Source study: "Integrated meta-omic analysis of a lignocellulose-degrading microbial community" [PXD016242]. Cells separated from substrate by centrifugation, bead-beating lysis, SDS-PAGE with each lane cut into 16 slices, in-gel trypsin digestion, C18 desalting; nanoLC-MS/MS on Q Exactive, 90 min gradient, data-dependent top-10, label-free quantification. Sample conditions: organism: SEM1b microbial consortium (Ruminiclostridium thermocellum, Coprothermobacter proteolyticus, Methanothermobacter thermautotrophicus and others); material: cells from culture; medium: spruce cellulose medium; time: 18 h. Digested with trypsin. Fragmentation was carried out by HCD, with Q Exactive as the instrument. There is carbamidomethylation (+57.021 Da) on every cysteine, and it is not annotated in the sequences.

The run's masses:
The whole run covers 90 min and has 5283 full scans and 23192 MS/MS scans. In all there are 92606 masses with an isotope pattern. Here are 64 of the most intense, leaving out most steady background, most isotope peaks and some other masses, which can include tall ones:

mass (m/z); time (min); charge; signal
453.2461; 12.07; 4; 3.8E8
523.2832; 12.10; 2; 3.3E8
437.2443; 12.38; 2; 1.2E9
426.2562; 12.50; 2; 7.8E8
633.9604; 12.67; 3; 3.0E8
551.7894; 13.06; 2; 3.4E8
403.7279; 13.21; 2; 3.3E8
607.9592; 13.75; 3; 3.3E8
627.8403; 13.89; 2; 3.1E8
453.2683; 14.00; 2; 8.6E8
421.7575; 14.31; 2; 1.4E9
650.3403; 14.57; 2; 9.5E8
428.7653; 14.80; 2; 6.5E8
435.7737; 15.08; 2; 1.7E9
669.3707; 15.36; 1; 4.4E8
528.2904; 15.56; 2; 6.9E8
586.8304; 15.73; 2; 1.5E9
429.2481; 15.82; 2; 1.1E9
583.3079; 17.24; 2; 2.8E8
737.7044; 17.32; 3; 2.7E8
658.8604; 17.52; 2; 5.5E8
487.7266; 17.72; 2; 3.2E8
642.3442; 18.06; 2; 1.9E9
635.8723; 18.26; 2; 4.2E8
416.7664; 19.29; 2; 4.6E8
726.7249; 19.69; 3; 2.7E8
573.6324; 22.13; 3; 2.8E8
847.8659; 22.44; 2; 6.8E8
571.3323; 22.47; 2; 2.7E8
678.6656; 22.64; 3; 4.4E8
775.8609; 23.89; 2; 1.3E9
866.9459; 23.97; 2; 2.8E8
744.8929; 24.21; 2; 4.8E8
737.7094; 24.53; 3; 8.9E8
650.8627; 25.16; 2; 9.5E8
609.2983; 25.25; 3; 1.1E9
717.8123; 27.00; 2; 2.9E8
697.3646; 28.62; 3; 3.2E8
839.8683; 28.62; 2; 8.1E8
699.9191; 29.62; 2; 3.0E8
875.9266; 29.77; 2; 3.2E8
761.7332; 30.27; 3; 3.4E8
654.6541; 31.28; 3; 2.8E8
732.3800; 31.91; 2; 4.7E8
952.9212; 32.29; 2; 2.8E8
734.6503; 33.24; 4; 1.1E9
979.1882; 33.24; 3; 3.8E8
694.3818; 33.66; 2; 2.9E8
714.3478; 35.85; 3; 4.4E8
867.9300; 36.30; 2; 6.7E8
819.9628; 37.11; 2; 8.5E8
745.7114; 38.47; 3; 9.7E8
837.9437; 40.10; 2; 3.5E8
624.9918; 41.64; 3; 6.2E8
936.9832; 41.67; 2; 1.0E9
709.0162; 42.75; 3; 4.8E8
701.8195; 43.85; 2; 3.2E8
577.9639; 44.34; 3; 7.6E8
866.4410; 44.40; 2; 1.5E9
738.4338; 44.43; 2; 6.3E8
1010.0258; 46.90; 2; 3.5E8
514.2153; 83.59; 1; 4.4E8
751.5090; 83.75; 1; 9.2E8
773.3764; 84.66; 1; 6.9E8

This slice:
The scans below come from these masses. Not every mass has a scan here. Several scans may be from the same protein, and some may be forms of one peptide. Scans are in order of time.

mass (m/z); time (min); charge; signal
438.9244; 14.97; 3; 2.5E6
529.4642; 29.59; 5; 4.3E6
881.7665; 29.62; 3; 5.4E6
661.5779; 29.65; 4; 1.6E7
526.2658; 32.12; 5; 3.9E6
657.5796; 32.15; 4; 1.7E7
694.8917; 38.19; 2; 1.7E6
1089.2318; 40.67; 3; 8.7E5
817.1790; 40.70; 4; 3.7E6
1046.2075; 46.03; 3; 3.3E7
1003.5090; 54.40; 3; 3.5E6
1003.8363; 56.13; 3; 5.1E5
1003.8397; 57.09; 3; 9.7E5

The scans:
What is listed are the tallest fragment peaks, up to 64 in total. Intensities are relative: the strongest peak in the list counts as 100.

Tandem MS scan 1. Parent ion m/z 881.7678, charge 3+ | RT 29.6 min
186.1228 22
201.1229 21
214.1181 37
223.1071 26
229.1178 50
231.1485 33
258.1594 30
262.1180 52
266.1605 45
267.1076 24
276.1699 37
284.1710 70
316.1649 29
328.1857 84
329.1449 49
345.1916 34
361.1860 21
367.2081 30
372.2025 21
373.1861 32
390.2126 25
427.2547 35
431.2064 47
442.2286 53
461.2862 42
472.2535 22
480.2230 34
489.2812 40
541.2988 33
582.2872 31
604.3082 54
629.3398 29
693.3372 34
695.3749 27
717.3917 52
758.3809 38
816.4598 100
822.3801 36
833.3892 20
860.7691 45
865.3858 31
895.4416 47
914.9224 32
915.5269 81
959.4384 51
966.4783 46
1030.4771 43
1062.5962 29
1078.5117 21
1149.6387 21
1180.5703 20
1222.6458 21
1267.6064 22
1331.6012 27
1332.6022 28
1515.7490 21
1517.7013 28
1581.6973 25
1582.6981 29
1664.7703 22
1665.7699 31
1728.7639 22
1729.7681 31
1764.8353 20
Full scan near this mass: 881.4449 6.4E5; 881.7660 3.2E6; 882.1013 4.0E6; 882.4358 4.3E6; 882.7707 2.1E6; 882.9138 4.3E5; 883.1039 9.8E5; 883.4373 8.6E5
Match: KFNVDLVVFSYSDVAHEYVM[Oxidation]HK
Match confidence: secure
Protein: CobW/HypB/UreG nucleotide-binding domain-containing protein (COPRO5265_1089, B5Y9F3, Coprothermobacter proteolyticus)
Peak annotations:
* 816.4598 = b7
* 328.1857 = int. VDL
* 915.5269 = b8
* 284.1710 = y2
* 604.3082 = b5
* 442.2286 = int. NVDL
* 262.1180 = int. FN
* 717.3917 = b6
* 959.4384 = y7
* 229.1178 = int. DL
* 329.1449 = int. NVD
* 895.4416 = y7-CH4SO
* 431.2064 = y3
* 966.4783 = y8-CH4SO
* 266.1605 = y2-H2O
* 1030.4771 = y8
* 461.2862 = a4
* 489.2812 = b4
* 758.3809 = y6-CH4SO
* 276.1699 = b2
* 214.1181 = int. NV
* 822.3801 = y6
* 427.2547 = int. VDLV
* 693.3372 = y5
* 480.2230 = y7(2+)
* 373.1861 = b3-NH3
* 1729.7681 = y14+i
* 1665.7699 = y14-CH4SO+i
* 258.1594 = b2-H2O
* 367.2081 = y3-CH4SO
* 1062.5962 = b9
* 1582.6981 = y13+i
* 629.3398 = y5-CH4SO
* 1332.6022 = y11+i
* 1517.7013 = y13-CH4SO
* 1331.6012 = y11
* 390.2126 = b3
* 1581.6973 = y13
* 267.1076 = int. HE
* 1728.7639 = y14
* 186.1228 = int. NV-CO
* 1267.6064 = y11-CH4SO
* 1664.7703 = y14-CH4SO
* 472.2535 = b4-NH3
* 201.1229 = int. DL-CO
* 361.1860 = int. FNV
* 372.2025 = b3-H2O
* 1149.6387 = b10
* 1180.5703 = b20(2+)

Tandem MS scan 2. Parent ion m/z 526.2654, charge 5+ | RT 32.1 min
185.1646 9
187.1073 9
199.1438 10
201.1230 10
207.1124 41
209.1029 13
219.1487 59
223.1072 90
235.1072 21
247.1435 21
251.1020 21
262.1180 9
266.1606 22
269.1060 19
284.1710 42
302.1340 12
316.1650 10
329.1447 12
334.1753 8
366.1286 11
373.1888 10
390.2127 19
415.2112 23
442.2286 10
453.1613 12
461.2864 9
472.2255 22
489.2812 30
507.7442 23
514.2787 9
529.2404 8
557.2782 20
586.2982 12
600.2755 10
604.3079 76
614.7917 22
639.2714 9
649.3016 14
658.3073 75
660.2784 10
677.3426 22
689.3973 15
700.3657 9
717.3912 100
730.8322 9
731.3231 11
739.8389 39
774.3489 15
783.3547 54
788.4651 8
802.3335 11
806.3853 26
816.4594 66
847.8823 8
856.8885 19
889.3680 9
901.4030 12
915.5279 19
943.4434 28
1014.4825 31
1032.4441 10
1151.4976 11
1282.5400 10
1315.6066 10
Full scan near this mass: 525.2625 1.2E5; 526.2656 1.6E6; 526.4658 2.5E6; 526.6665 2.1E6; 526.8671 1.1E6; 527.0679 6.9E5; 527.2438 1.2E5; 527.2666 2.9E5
Relative to scan 1, this peptide measures about 15.99 Da lighter. The peaks in common include scan 1's b3, b4, b5, b6, b7, b8 and y2. Moved by the same mass, divided by the ion's charge: that scan's y3 to 415.2112, y5 to 677.3426, y6 to 806.3853, y7 to 943.4434, y7(2+) to 472.2255.
Match: KFNVDLVVFSYSDVAHEYVMHK
Match confidence: secure
Protein: CobW/HypB/UreG nucleotide-binding domain-containing protein (COPRO5265_1089, B5Y9F3, Coprothermobacter proteolyticus)
Peak annotations:
* 717.3912 = b6
* 223.1072 = int. SY-CO
* 604.3079 = b5
* 658.3073 = y11(2+)
* 816.4594 = b7
* 219.1487 = int. VF-CO
* 783.3547 = y13(2+)
* 284.1710 = y2
* 207.1124 = int. FS-CO
* 739.8389 = y12(2+)
* 1014.4825 = y8
* 489.2812 = b4
* 943.4434 = y7
* 806.3853 = y6
* 507.7442 = y8(2+)
* 415.2112 = y3
* 266.1606 = y2-H2O
* 472.2255 = y7(2+)
* 677.3426 = y5
* 614.7917 = y10(2+)
* 247.1435 = int. VF
* 235.1072 = int. FS
* 251.1020 = int. SY
* 557.2782 = y9(2+)
* 856.8885 = y14(2+)
* 915.5279 = b8
* 269.1060 = int. MH
* 390.2127 = b3
* 774.3489 = y13-H2O(2+)
* 689.3973 = a6
* 649.3016 = y11-H2O(2+)
* 209.1029 = int. AH
* 453.1613 = int. SYSD
* 329.1447 = int. NVD
* 302.1340 = int. SDV
* 586.2982 = b5-H2O
* 366.1286 = int. YSD
* 731.3231 = y12-NH3(2+)
* 199.1438 = int. VV
* 1315.6066 = y11
* 316.1650 = int. VFS-H2O
* 442.2286 = int. NVDL
* 373.1888 = b3-NH3
* 262.1180 = int. FN
* 700.3657 = b12(2+)
* 514.2787 = y4
* 730.8322 = y12-H2O(2+)
* 461.2864 = a4
* 529.2404 = int. HEYV
* 788.4651 = a7
* 847.8823 = y14-H2O(2+)
* 334.1753 = int. VFS

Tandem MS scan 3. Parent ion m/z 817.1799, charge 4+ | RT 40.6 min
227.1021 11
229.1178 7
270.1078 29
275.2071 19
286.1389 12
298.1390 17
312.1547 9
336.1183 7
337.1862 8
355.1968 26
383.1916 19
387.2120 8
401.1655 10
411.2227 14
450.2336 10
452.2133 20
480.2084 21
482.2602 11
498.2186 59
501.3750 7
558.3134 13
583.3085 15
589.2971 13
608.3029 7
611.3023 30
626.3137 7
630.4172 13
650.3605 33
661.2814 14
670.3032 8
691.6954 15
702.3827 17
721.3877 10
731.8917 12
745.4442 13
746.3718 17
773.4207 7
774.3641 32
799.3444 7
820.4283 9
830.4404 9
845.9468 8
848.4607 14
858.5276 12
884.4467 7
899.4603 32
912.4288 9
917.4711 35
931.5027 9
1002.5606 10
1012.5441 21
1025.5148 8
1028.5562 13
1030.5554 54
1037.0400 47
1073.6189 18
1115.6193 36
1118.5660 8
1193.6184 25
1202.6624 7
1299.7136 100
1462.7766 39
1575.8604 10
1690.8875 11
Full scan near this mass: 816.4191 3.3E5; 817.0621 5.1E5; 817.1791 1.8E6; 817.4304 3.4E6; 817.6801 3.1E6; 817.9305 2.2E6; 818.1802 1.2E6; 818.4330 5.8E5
Match: KYPAELAGSLYPN[Deamidated]GIDIYPESQLDELIKK
Match confidence: probable
Protein: CobW/HypB/UreG nucleotide-binding domain-containing protein (COPRO5265_1089, B5Y9F3, Coprothermobacter proteolyticus)
Peak annotations:
* 1299.7136 = y11
* 498.2186 = int. PN[Deamidated]GID
* 1030.5554 = b10
* 1037.0400 = y18(2+)
* 1462.7766 = y12
* 917.4711 = b9
* 650.3605 = y11(2+)
* 899.4603 = b9-H2O
* 611.3023 = int. PN[Deamidated]GIDI
* 270.1078 = int. PN[Deamidated]G
* 1193.6184 = b11
* 1012.5441 = b10-H2O
* 383.1916 = int. PN[Deamidated]GI
* 275.2071 = y2
* 1073.6189 = y9
* 298.1390 = int. PAE
* 702.3827 = b6
* 691.6954 = y18(3+)
* 411.2227 = int. PAEL
* 745.4442 = y6
* 630.4172 = y5
* 589.2971 = b5
* 731.8917 = y12(2+)
* 286.1389 = int. N[Deamidated]GI
* 858.5276 = y7
* 1690.8875 = y14
* 227.1021 = int. PE
* 482.2602 = int. PAELA
* 450.2336 = b9-H2O(2+)
* 1575.8604 = y13
* 1002.5606 = a10
* 401.1655 = int. N[Deamidated]GID
* 830.4404 = b8
* 670.3032 = int. PESQLD
* 1118.5660 = y19(2+)
* 845.9468 = y14(2+)
* 387.2120 = b7(2+)
* 229.1178 = int. ID
* 1202.6624 = y10
* 773.4207 = b7
* 501.3750 = y4

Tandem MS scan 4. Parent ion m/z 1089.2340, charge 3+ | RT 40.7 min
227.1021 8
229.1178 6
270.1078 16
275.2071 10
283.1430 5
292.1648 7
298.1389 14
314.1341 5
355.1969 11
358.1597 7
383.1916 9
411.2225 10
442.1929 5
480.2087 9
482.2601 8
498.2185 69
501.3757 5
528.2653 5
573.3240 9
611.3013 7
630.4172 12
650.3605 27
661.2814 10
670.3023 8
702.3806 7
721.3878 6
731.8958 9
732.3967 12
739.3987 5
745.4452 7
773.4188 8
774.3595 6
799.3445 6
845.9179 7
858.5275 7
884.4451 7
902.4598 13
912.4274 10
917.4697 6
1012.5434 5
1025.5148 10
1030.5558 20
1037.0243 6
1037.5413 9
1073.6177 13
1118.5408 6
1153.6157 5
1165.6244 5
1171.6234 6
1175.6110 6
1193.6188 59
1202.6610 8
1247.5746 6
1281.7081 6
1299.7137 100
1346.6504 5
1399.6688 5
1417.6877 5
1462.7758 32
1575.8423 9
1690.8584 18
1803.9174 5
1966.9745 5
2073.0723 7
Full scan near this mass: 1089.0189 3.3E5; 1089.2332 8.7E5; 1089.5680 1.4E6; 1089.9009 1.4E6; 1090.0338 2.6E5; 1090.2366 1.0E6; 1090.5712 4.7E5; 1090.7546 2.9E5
The same neutral mass as scan 3, in a different charge state and at about the same time. The peaks in common include that scan's y6, y7, y9, y10, y11, y11(2+), y12 and y12(2+).
Match: KYPAELAGSLYPN[Deamidated]GIDIYPESQLDELIKK
Match confidence: probable
Protein: CobW/HypB/UreG nucleotide-binding domain-containing protein (COPRO5265_1089, B5Y9F3, Coprothermobacter proteolyticus)
Peak annotations:
* 1299.7137 = y11
* 498.2185 = int. PN[Deamidated]GID
* 1193.6188 = b11
* 1462.7758 = y12
* 650.3605 = y11(2+)
* 1030.5558 = b10
* 270.1078 = int. PN[Deamidated]G
* 298.1389 = int. PAE
* 1073.6177 = y9
* 902.4598 = b17(2+)
* 630.4172 = y5
* 732.3967 = y12(2+)+i
* 411.2225 = int. PAEL
* 275.2071 = y2
* 731.8958 = y12(2+)
* 383.1916 = int. PN[Deamidated]GI
* 482.2601 = int. PAELA
* 773.4188 = b7
* 670.3023 = int. PESQLD
* 227.1021 = int. PE
* 1202.6610 = y10
* 845.9179 = b16(2+)
* 745.4452 = y6
* 611.3013 = int. PN[Deamidated]GIDI
* 2073.0723 = y18
* 858.5275 = y7
* 702.3806 = b6
* 292.1648 = b2
* 358.1597 = int. LDE
* 917.4697 = b9
* 229.1178 = int. ID
* 1175.6110 = b11-H2O
* 1281.7081 = y11-H2O
* 1803.9174 = b17
* 442.1929 = int. PESQ
* 1966.9745 = b18
* 501.3757 = y4
* 1012.5434 = b10-H2O
* 1165.6244 = a11
* 314.1341 = int. PES

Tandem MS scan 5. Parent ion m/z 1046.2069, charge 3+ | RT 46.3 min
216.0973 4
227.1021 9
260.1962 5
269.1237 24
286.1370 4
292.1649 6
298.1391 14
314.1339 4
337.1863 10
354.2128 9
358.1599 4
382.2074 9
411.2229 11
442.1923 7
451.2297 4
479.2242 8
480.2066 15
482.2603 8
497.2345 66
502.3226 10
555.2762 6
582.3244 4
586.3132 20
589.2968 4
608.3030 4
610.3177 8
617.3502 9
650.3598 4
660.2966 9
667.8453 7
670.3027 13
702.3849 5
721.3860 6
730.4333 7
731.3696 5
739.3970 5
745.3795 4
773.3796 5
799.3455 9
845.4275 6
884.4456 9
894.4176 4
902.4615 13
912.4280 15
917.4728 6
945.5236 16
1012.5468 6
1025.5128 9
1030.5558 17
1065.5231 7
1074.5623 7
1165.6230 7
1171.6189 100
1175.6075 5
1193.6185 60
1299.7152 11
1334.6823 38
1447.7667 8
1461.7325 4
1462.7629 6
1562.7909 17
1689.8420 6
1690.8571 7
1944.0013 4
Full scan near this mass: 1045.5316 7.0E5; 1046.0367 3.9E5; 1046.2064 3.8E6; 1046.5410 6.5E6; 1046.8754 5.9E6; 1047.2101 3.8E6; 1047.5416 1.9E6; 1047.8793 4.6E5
Compared with scan 4, this peptide measures about 129.08 Da lighter. Shared peaks include that scan's b2, b6, b9, b10 and b11. Moved by the same mass: scan 4's y18 to 1944.0013 (y17 here).
Match: KYPAELAGSLYPNGIDIYPESQLDELIK
Match confidence: secure
Protein: CobW/HypB/UreG nucleotide-binding domain-containing protein (COPRO5265_1089, B5Y9F3, Coprothermobacter proteolyticus)
Peak annotations:
* 1171.6189 = y10
* 497.2345 = int. PNGID
* 1193.6185 = b11
* 1334.6823 = y11
* 269.1237 = int. PNG
* 586.3132 = y10(2+)
* 1030.5558 = b10
* 1562.7909 = y13
* 945.5236 = y8
* 298.1391 = int. PAE
* 670.3027 = int. PESQLD
* 411.2229 = int. PAEL
* 502.3226 = y4
* 227.1021 = int. PE
* 382.2074 = int. PNGI
* 617.3502 = y5
* 482.2603 = int. PAELA
* 610.3177 = int. PNGIDI
* 1447.7667 = y12
* 442.1923 = int. PESQ
* 1165.6230 = a11
* 667.8453 = y11(2+)
* 1690.8571 = b16+i
* 730.4333 = y6
* 1074.5623 = y9
* 1012.5468 = b10-H2O
* 555.2762 = int. PESQL
* 845.4275 = b16(2+)
* 917.4728 = b9
* 292.1649 = b2
* 1689.8420 = b16
* 260.1962 = y2
* 1175.6075 = b11-H2O
* 702.3849 = b6
* 773.3796 = y13-NH3(2+)
* 731.3696 = b14(2+)
* 1461.7325 = b14
* 589.2968 = b5
* 358.1599 = int. LDE
* 1944.0013 = y17
* 314.1339 = int. PES
* 286.1370 = int. GID
* 216.0973 = int. SQ

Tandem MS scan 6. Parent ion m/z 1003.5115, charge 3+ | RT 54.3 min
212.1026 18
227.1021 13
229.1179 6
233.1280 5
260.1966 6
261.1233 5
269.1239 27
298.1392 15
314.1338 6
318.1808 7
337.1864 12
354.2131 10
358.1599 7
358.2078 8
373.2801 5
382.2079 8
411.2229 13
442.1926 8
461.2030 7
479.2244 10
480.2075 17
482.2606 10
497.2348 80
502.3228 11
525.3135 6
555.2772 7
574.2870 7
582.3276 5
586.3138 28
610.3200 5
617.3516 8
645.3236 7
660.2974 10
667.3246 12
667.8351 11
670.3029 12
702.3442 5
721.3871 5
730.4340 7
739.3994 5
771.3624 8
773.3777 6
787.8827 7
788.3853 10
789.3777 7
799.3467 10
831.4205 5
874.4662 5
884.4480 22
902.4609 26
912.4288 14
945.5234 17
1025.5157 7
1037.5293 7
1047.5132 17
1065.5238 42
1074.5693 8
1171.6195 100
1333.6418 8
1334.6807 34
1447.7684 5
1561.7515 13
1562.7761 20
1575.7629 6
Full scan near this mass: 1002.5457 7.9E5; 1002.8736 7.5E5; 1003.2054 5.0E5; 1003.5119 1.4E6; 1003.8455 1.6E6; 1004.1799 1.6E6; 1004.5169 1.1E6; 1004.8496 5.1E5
Against scan 5, this peptide measures about 128.09 Da lighter. Recurring here: scan 5's y5, y6, y8, y9, y10, y10(2+), y11 and y12. Shifted by that mass: that scan's b5 to 461.2030 (b4 here), b6 to 574.2870 (b5 here), b9 to 789.3777 (b8 here), b10 to 902.4609 (b9 here), b11 to 1065.5238 (b10 here).
Match: YPAELAGSLYPNGIDIYPESQLDELIK
Match confidence: secure
Protein: CobW/HypB/UreG nucleotide-binding domain-containing protein (COPRO5265_1089, B5Y9F3, Coprothermobacter proteolyticus)
Peak annotations:
* 1171.6195 = y10
* 497.2348 = int. PNGID
* 1065.5238 = b10
* 1334.6807 = y11
* 586.3138 = y10(2+)
* 269.1239 = int. PNG
* 902.4609 = b9
* 884.4480 = b9-H2O
* 212.1026 = int. PN
* 945.5234 = y8
* 1047.5132 = b10-H2O
* 298.1392 = int. PAE
* 411.2229 = int. PAEL
* 1561.7515 = b15
* 227.1021 = int. PE
* 670.3029 = int. PESQLD
* 502.3228 = y4
* 482.2606 = int. PAELA
* 442.1926 = int. PESQ
* 1074.5693 = y9
* 617.3516 = y5
* 771.3624 = b8-H2O
* 1333.6418 = b13
* 382.2079 = int. PNGI
* 730.4340 = y6
* 1037.5293 = a10
* 461.2030 = b4
* 574.2870 = b5
* 645.3236 = b6
* 555.2772 = int. PESQL
* 789.3777 = b8
* 358.1599 = int. LDE
* 229.1179 = int. ID
* 314.1338 = int. PES
* 260.1966 = y2
* 702.3442 = b7
* 610.3200 = int. PNGIDI
* 1447.7684 = y12
* 261.1233 = b2
* 874.4662 = a9
* 233.1280 = a2
* 373.2801 = y3

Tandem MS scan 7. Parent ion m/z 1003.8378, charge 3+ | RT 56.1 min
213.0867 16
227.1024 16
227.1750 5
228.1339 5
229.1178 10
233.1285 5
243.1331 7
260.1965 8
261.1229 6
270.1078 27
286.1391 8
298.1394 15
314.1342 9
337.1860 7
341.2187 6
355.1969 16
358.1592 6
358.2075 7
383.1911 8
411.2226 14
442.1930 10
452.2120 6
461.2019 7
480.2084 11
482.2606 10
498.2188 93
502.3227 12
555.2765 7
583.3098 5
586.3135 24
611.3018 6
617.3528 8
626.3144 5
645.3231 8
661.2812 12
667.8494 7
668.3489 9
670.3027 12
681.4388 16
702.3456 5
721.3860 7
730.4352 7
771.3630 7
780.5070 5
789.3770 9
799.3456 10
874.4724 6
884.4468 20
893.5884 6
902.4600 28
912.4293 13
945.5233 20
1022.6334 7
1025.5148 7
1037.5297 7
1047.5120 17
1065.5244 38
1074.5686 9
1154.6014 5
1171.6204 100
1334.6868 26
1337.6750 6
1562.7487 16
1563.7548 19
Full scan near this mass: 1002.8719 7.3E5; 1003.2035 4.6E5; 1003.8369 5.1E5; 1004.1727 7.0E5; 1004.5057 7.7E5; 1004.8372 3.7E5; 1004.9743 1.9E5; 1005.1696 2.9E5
Relative to scan 6, this peptide measures about 0.98 Da heavier. Recurring here: scan 6's y4, y5, y6, y8, y9, y10, y10(2+) and y11. Moved by the same mass: scan 6's b15 to 1562.7487.
Match: YPAELAGSLYPN[Deamidated]GIDIYPESQLDELIK
Match confidence: favoured
Close rivals: YPAELAGSLYPNGIDIYPESQLDELIK at M+1 - outside chance
Either deamidation, or the instrument picked a heavier isotope.
Protein: CobW/HypB/UreG nucleotide-binding domain-containing protein (COPRO5265_1089, B5Y9F3, Coprothermobacter proteolyticus), if the peptide is right
Peak annotations, taking the likeliest candidate:
* 1171.6204 = y10
* 498.2188 = int. PN[Deamidated]GID
* 1065.5244 = b10
* 902.4600 = b9
* 270.1078 = int. PN[Deamidated]G
* 1334.6868 = y11
* 586.3135 = y10(2+)
* 945.5233 = y8
* 884.4468 = b9-H2O
* 1563.7548 = b15+i
* 1047.5120 = b10-H2O
* 1562.7487 = b15
* 227.1024 = int. PE
* 213.0867 = int. PN[Deamidated]
* 298.1394 = int. PAE
* 411.2226 = int. PAEL
* 502.3227 = y4
* 670.3027 = int. PESQLD
* 229.1178 = int. ID
* 482.2606 = int. PAELA
* 442.1930 = int. PESQ
* 789.3770 = b8
* 314.1342 = int. PES
* 1074.5686 = y9
* 668.3489 = y11(2+)+i
* 260.1965 = y2
* 383.1911 = int. PN[Deamidated]GI
* 645.3231 = b6
* 286.1391 = int. N[Deamidated]GI
* 617.3528 = y5
* 771.3630 = b8-H2O
* 461.2019 = b4
* 555.2765 = int. PESQL
* 667.8494 = y11(2+)
* 243.1331 = int. EL
* 1037.5297 = a10
* 730.4352 = y6
* 358.1592 = int. LDE
* 611.3018 = int. PN[Deamidated]GIDI
* 874.4724 = a9
* 261.1229 = b2
* 233.1285 = a2
* 227.1750 = int. LI
* 702.3456 = b7

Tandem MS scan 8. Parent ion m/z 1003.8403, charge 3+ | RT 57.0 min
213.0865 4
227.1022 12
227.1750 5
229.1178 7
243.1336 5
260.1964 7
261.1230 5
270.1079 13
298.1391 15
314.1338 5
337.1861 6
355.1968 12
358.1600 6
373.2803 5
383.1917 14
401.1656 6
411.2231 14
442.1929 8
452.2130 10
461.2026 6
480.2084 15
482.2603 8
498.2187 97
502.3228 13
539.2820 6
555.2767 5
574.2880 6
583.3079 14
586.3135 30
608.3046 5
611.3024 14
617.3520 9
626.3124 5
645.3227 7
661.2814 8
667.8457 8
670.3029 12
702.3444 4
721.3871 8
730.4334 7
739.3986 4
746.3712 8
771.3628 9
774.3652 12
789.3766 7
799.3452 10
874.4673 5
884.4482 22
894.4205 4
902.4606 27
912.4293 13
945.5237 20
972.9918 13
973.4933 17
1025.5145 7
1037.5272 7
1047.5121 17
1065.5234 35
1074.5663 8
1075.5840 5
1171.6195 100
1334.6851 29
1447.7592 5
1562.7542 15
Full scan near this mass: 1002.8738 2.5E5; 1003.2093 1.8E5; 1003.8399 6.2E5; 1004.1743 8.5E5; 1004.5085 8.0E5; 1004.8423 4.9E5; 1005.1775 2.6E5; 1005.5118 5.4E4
Relative to scan 6, this peptide measures about 0.99 Da heavier. Shared peaks include that scan's y5, y6, y8, y9, y10, y10(2+), y11 and y12.
Match: YPAELAGSLYPN[Deamidated]GIDIYPESQLDELIK
Match confidence: probable
Protein: CobW/HypB/UreG nucleotide-binding domain-containing protein (COPRO5265_1089, B5Y9F3, Coprothermobacter proteolyticus)
Peak annotations:
* 1171.6195 = y10
* 498.2187 = int. PN[Deamidated]GID
* 1065.5234 = b10
* 586.3135 = y10(2+)
* 1334.6851 = y11
* 902.4606 = b9
* 884.4482 = b9-H2O
* 945.5237 = y8
* 973.4933 = y17(2+)+i
* 1047.5121 = b10-H2O
* 298.1391 = int. PAE
* 611.3024 = int. PN[Deamidated]GIDI
* 383.1917 = int. PN[Deamidated]GI
* 411.2231 = int. PAEL
* 270.1079 = int. PN[Deamidated]G
* 502.3228 = y4
* 972.9918 = y17(2+)
* 227.1022 = int. PE
* 670.3029 = int. PESQLD
* 617.3520 = y5
* 771.3628 = b8-H2O
* 482.2603 = int. PAELA
* 442.1929 = int. PESQ
* 667.8457 = y11(2+)
* 1074.5663 = y9
* 730.4334 = y6
* 645.3227 = b6
* 789.3766 = b8
* 260.1964 = y2
* 1037.5272 = a10
* 229.1178 = int. ID
* 539.2820 = int. PAELAG
* 574.2880 = b5
* 461.2026 = b4
* 358.1600 = int. LDE
* 401.1656 = int. N[Deamidated]GID
* 555.2767 = int. PESQL
* 314.1338 = int. PES
* 874.4673 = a9
* 243.1336 = int. EL
* 373.2803 = y3
* 1447.7592 = y12
* 261.1230 = b2
* 227.1750 = int. LI
* 213.0865 = int. PN[Deamidated]
* 702.3444 = b7

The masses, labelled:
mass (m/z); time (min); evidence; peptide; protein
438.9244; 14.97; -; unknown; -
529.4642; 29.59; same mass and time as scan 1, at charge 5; KFNVDLVVFSYSDVAHEYVM[Oxidation]HK; CobW/HypB/UreG nucleotide-binding domain-containing protein (B5Y9F3)
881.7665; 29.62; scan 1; KFNVDLVVFSYSDVAHEYVM[Oxidation]HK; CobW/HypB/UreG nucleotide-binding domain-containing protein (B5Y9F3)
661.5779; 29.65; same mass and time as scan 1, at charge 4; KFNVDLVVFSYSDVAHEYVM[Oxidation]HK; CobW/HypB/UreG nucleotide-binding domain-containing protein (B5Y9F3)
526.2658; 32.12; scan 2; KFNVDLVVFSYSDVAHEYVMHK; CobW/HypB/UreG nucleotide-binding domain-containing protein (B5Y9F3)
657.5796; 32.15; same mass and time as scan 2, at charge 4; KFNVDLVVFSYSDVAHEYVMHK; CobW/HypB/UreG nucleotide-binding domain-containing protein (B5Y9F3)
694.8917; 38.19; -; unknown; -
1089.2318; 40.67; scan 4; KYPAELAGSLYPN[Deamidated]GIDIYPESQLDELIKK; CobW/HypB/UreG nucleotide-binding domain-containing protein (B5Y9F3)
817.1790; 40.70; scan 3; KYPAELAGSLYPN[Deamidated]GIDIYPESQLDELIKK; CobW/HypB/UreG nucleotide-binding domain-containing protein (B5Y9F3)
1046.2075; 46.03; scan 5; KYPAELAGSLYPNGIDIYPESQLDELIK; CobW/HypB/UreG nucleotide-binding domain-containing protein (B5Y9F3)
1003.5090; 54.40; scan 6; YPAELAGSLYPNGIDIYPESQLDELIK; CobW/HypB/UreG nucleotide-binding domain-containing protein (B5Y9F3)
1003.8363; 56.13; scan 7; YPAELAGSLYPN[Deamidated]GIDIYPESQLDELIK (uncertain); CobW/HypB/UreG nucleotide-binding domain-containing protein (B5Y9F3), if the peptide is right
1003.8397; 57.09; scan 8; YPAELAGSLYPN[Deamidated]GIDIYPESQLDELIK; CobW/HypB/UreG nucleotide-binding domain-containing protein (B5Y9F3)

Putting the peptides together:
- Scans 1, 2, 3, 4, 5, 6 and 8: 4 peptides of CobW/HypB/UreG nucleotide-binding domain-containing protein (COPRO5265_1089, B5Y9F3, Coprothermobacter proteolyticus). These scans cover residues 45-94 of its 438 residues. Scan 7 may belong here too.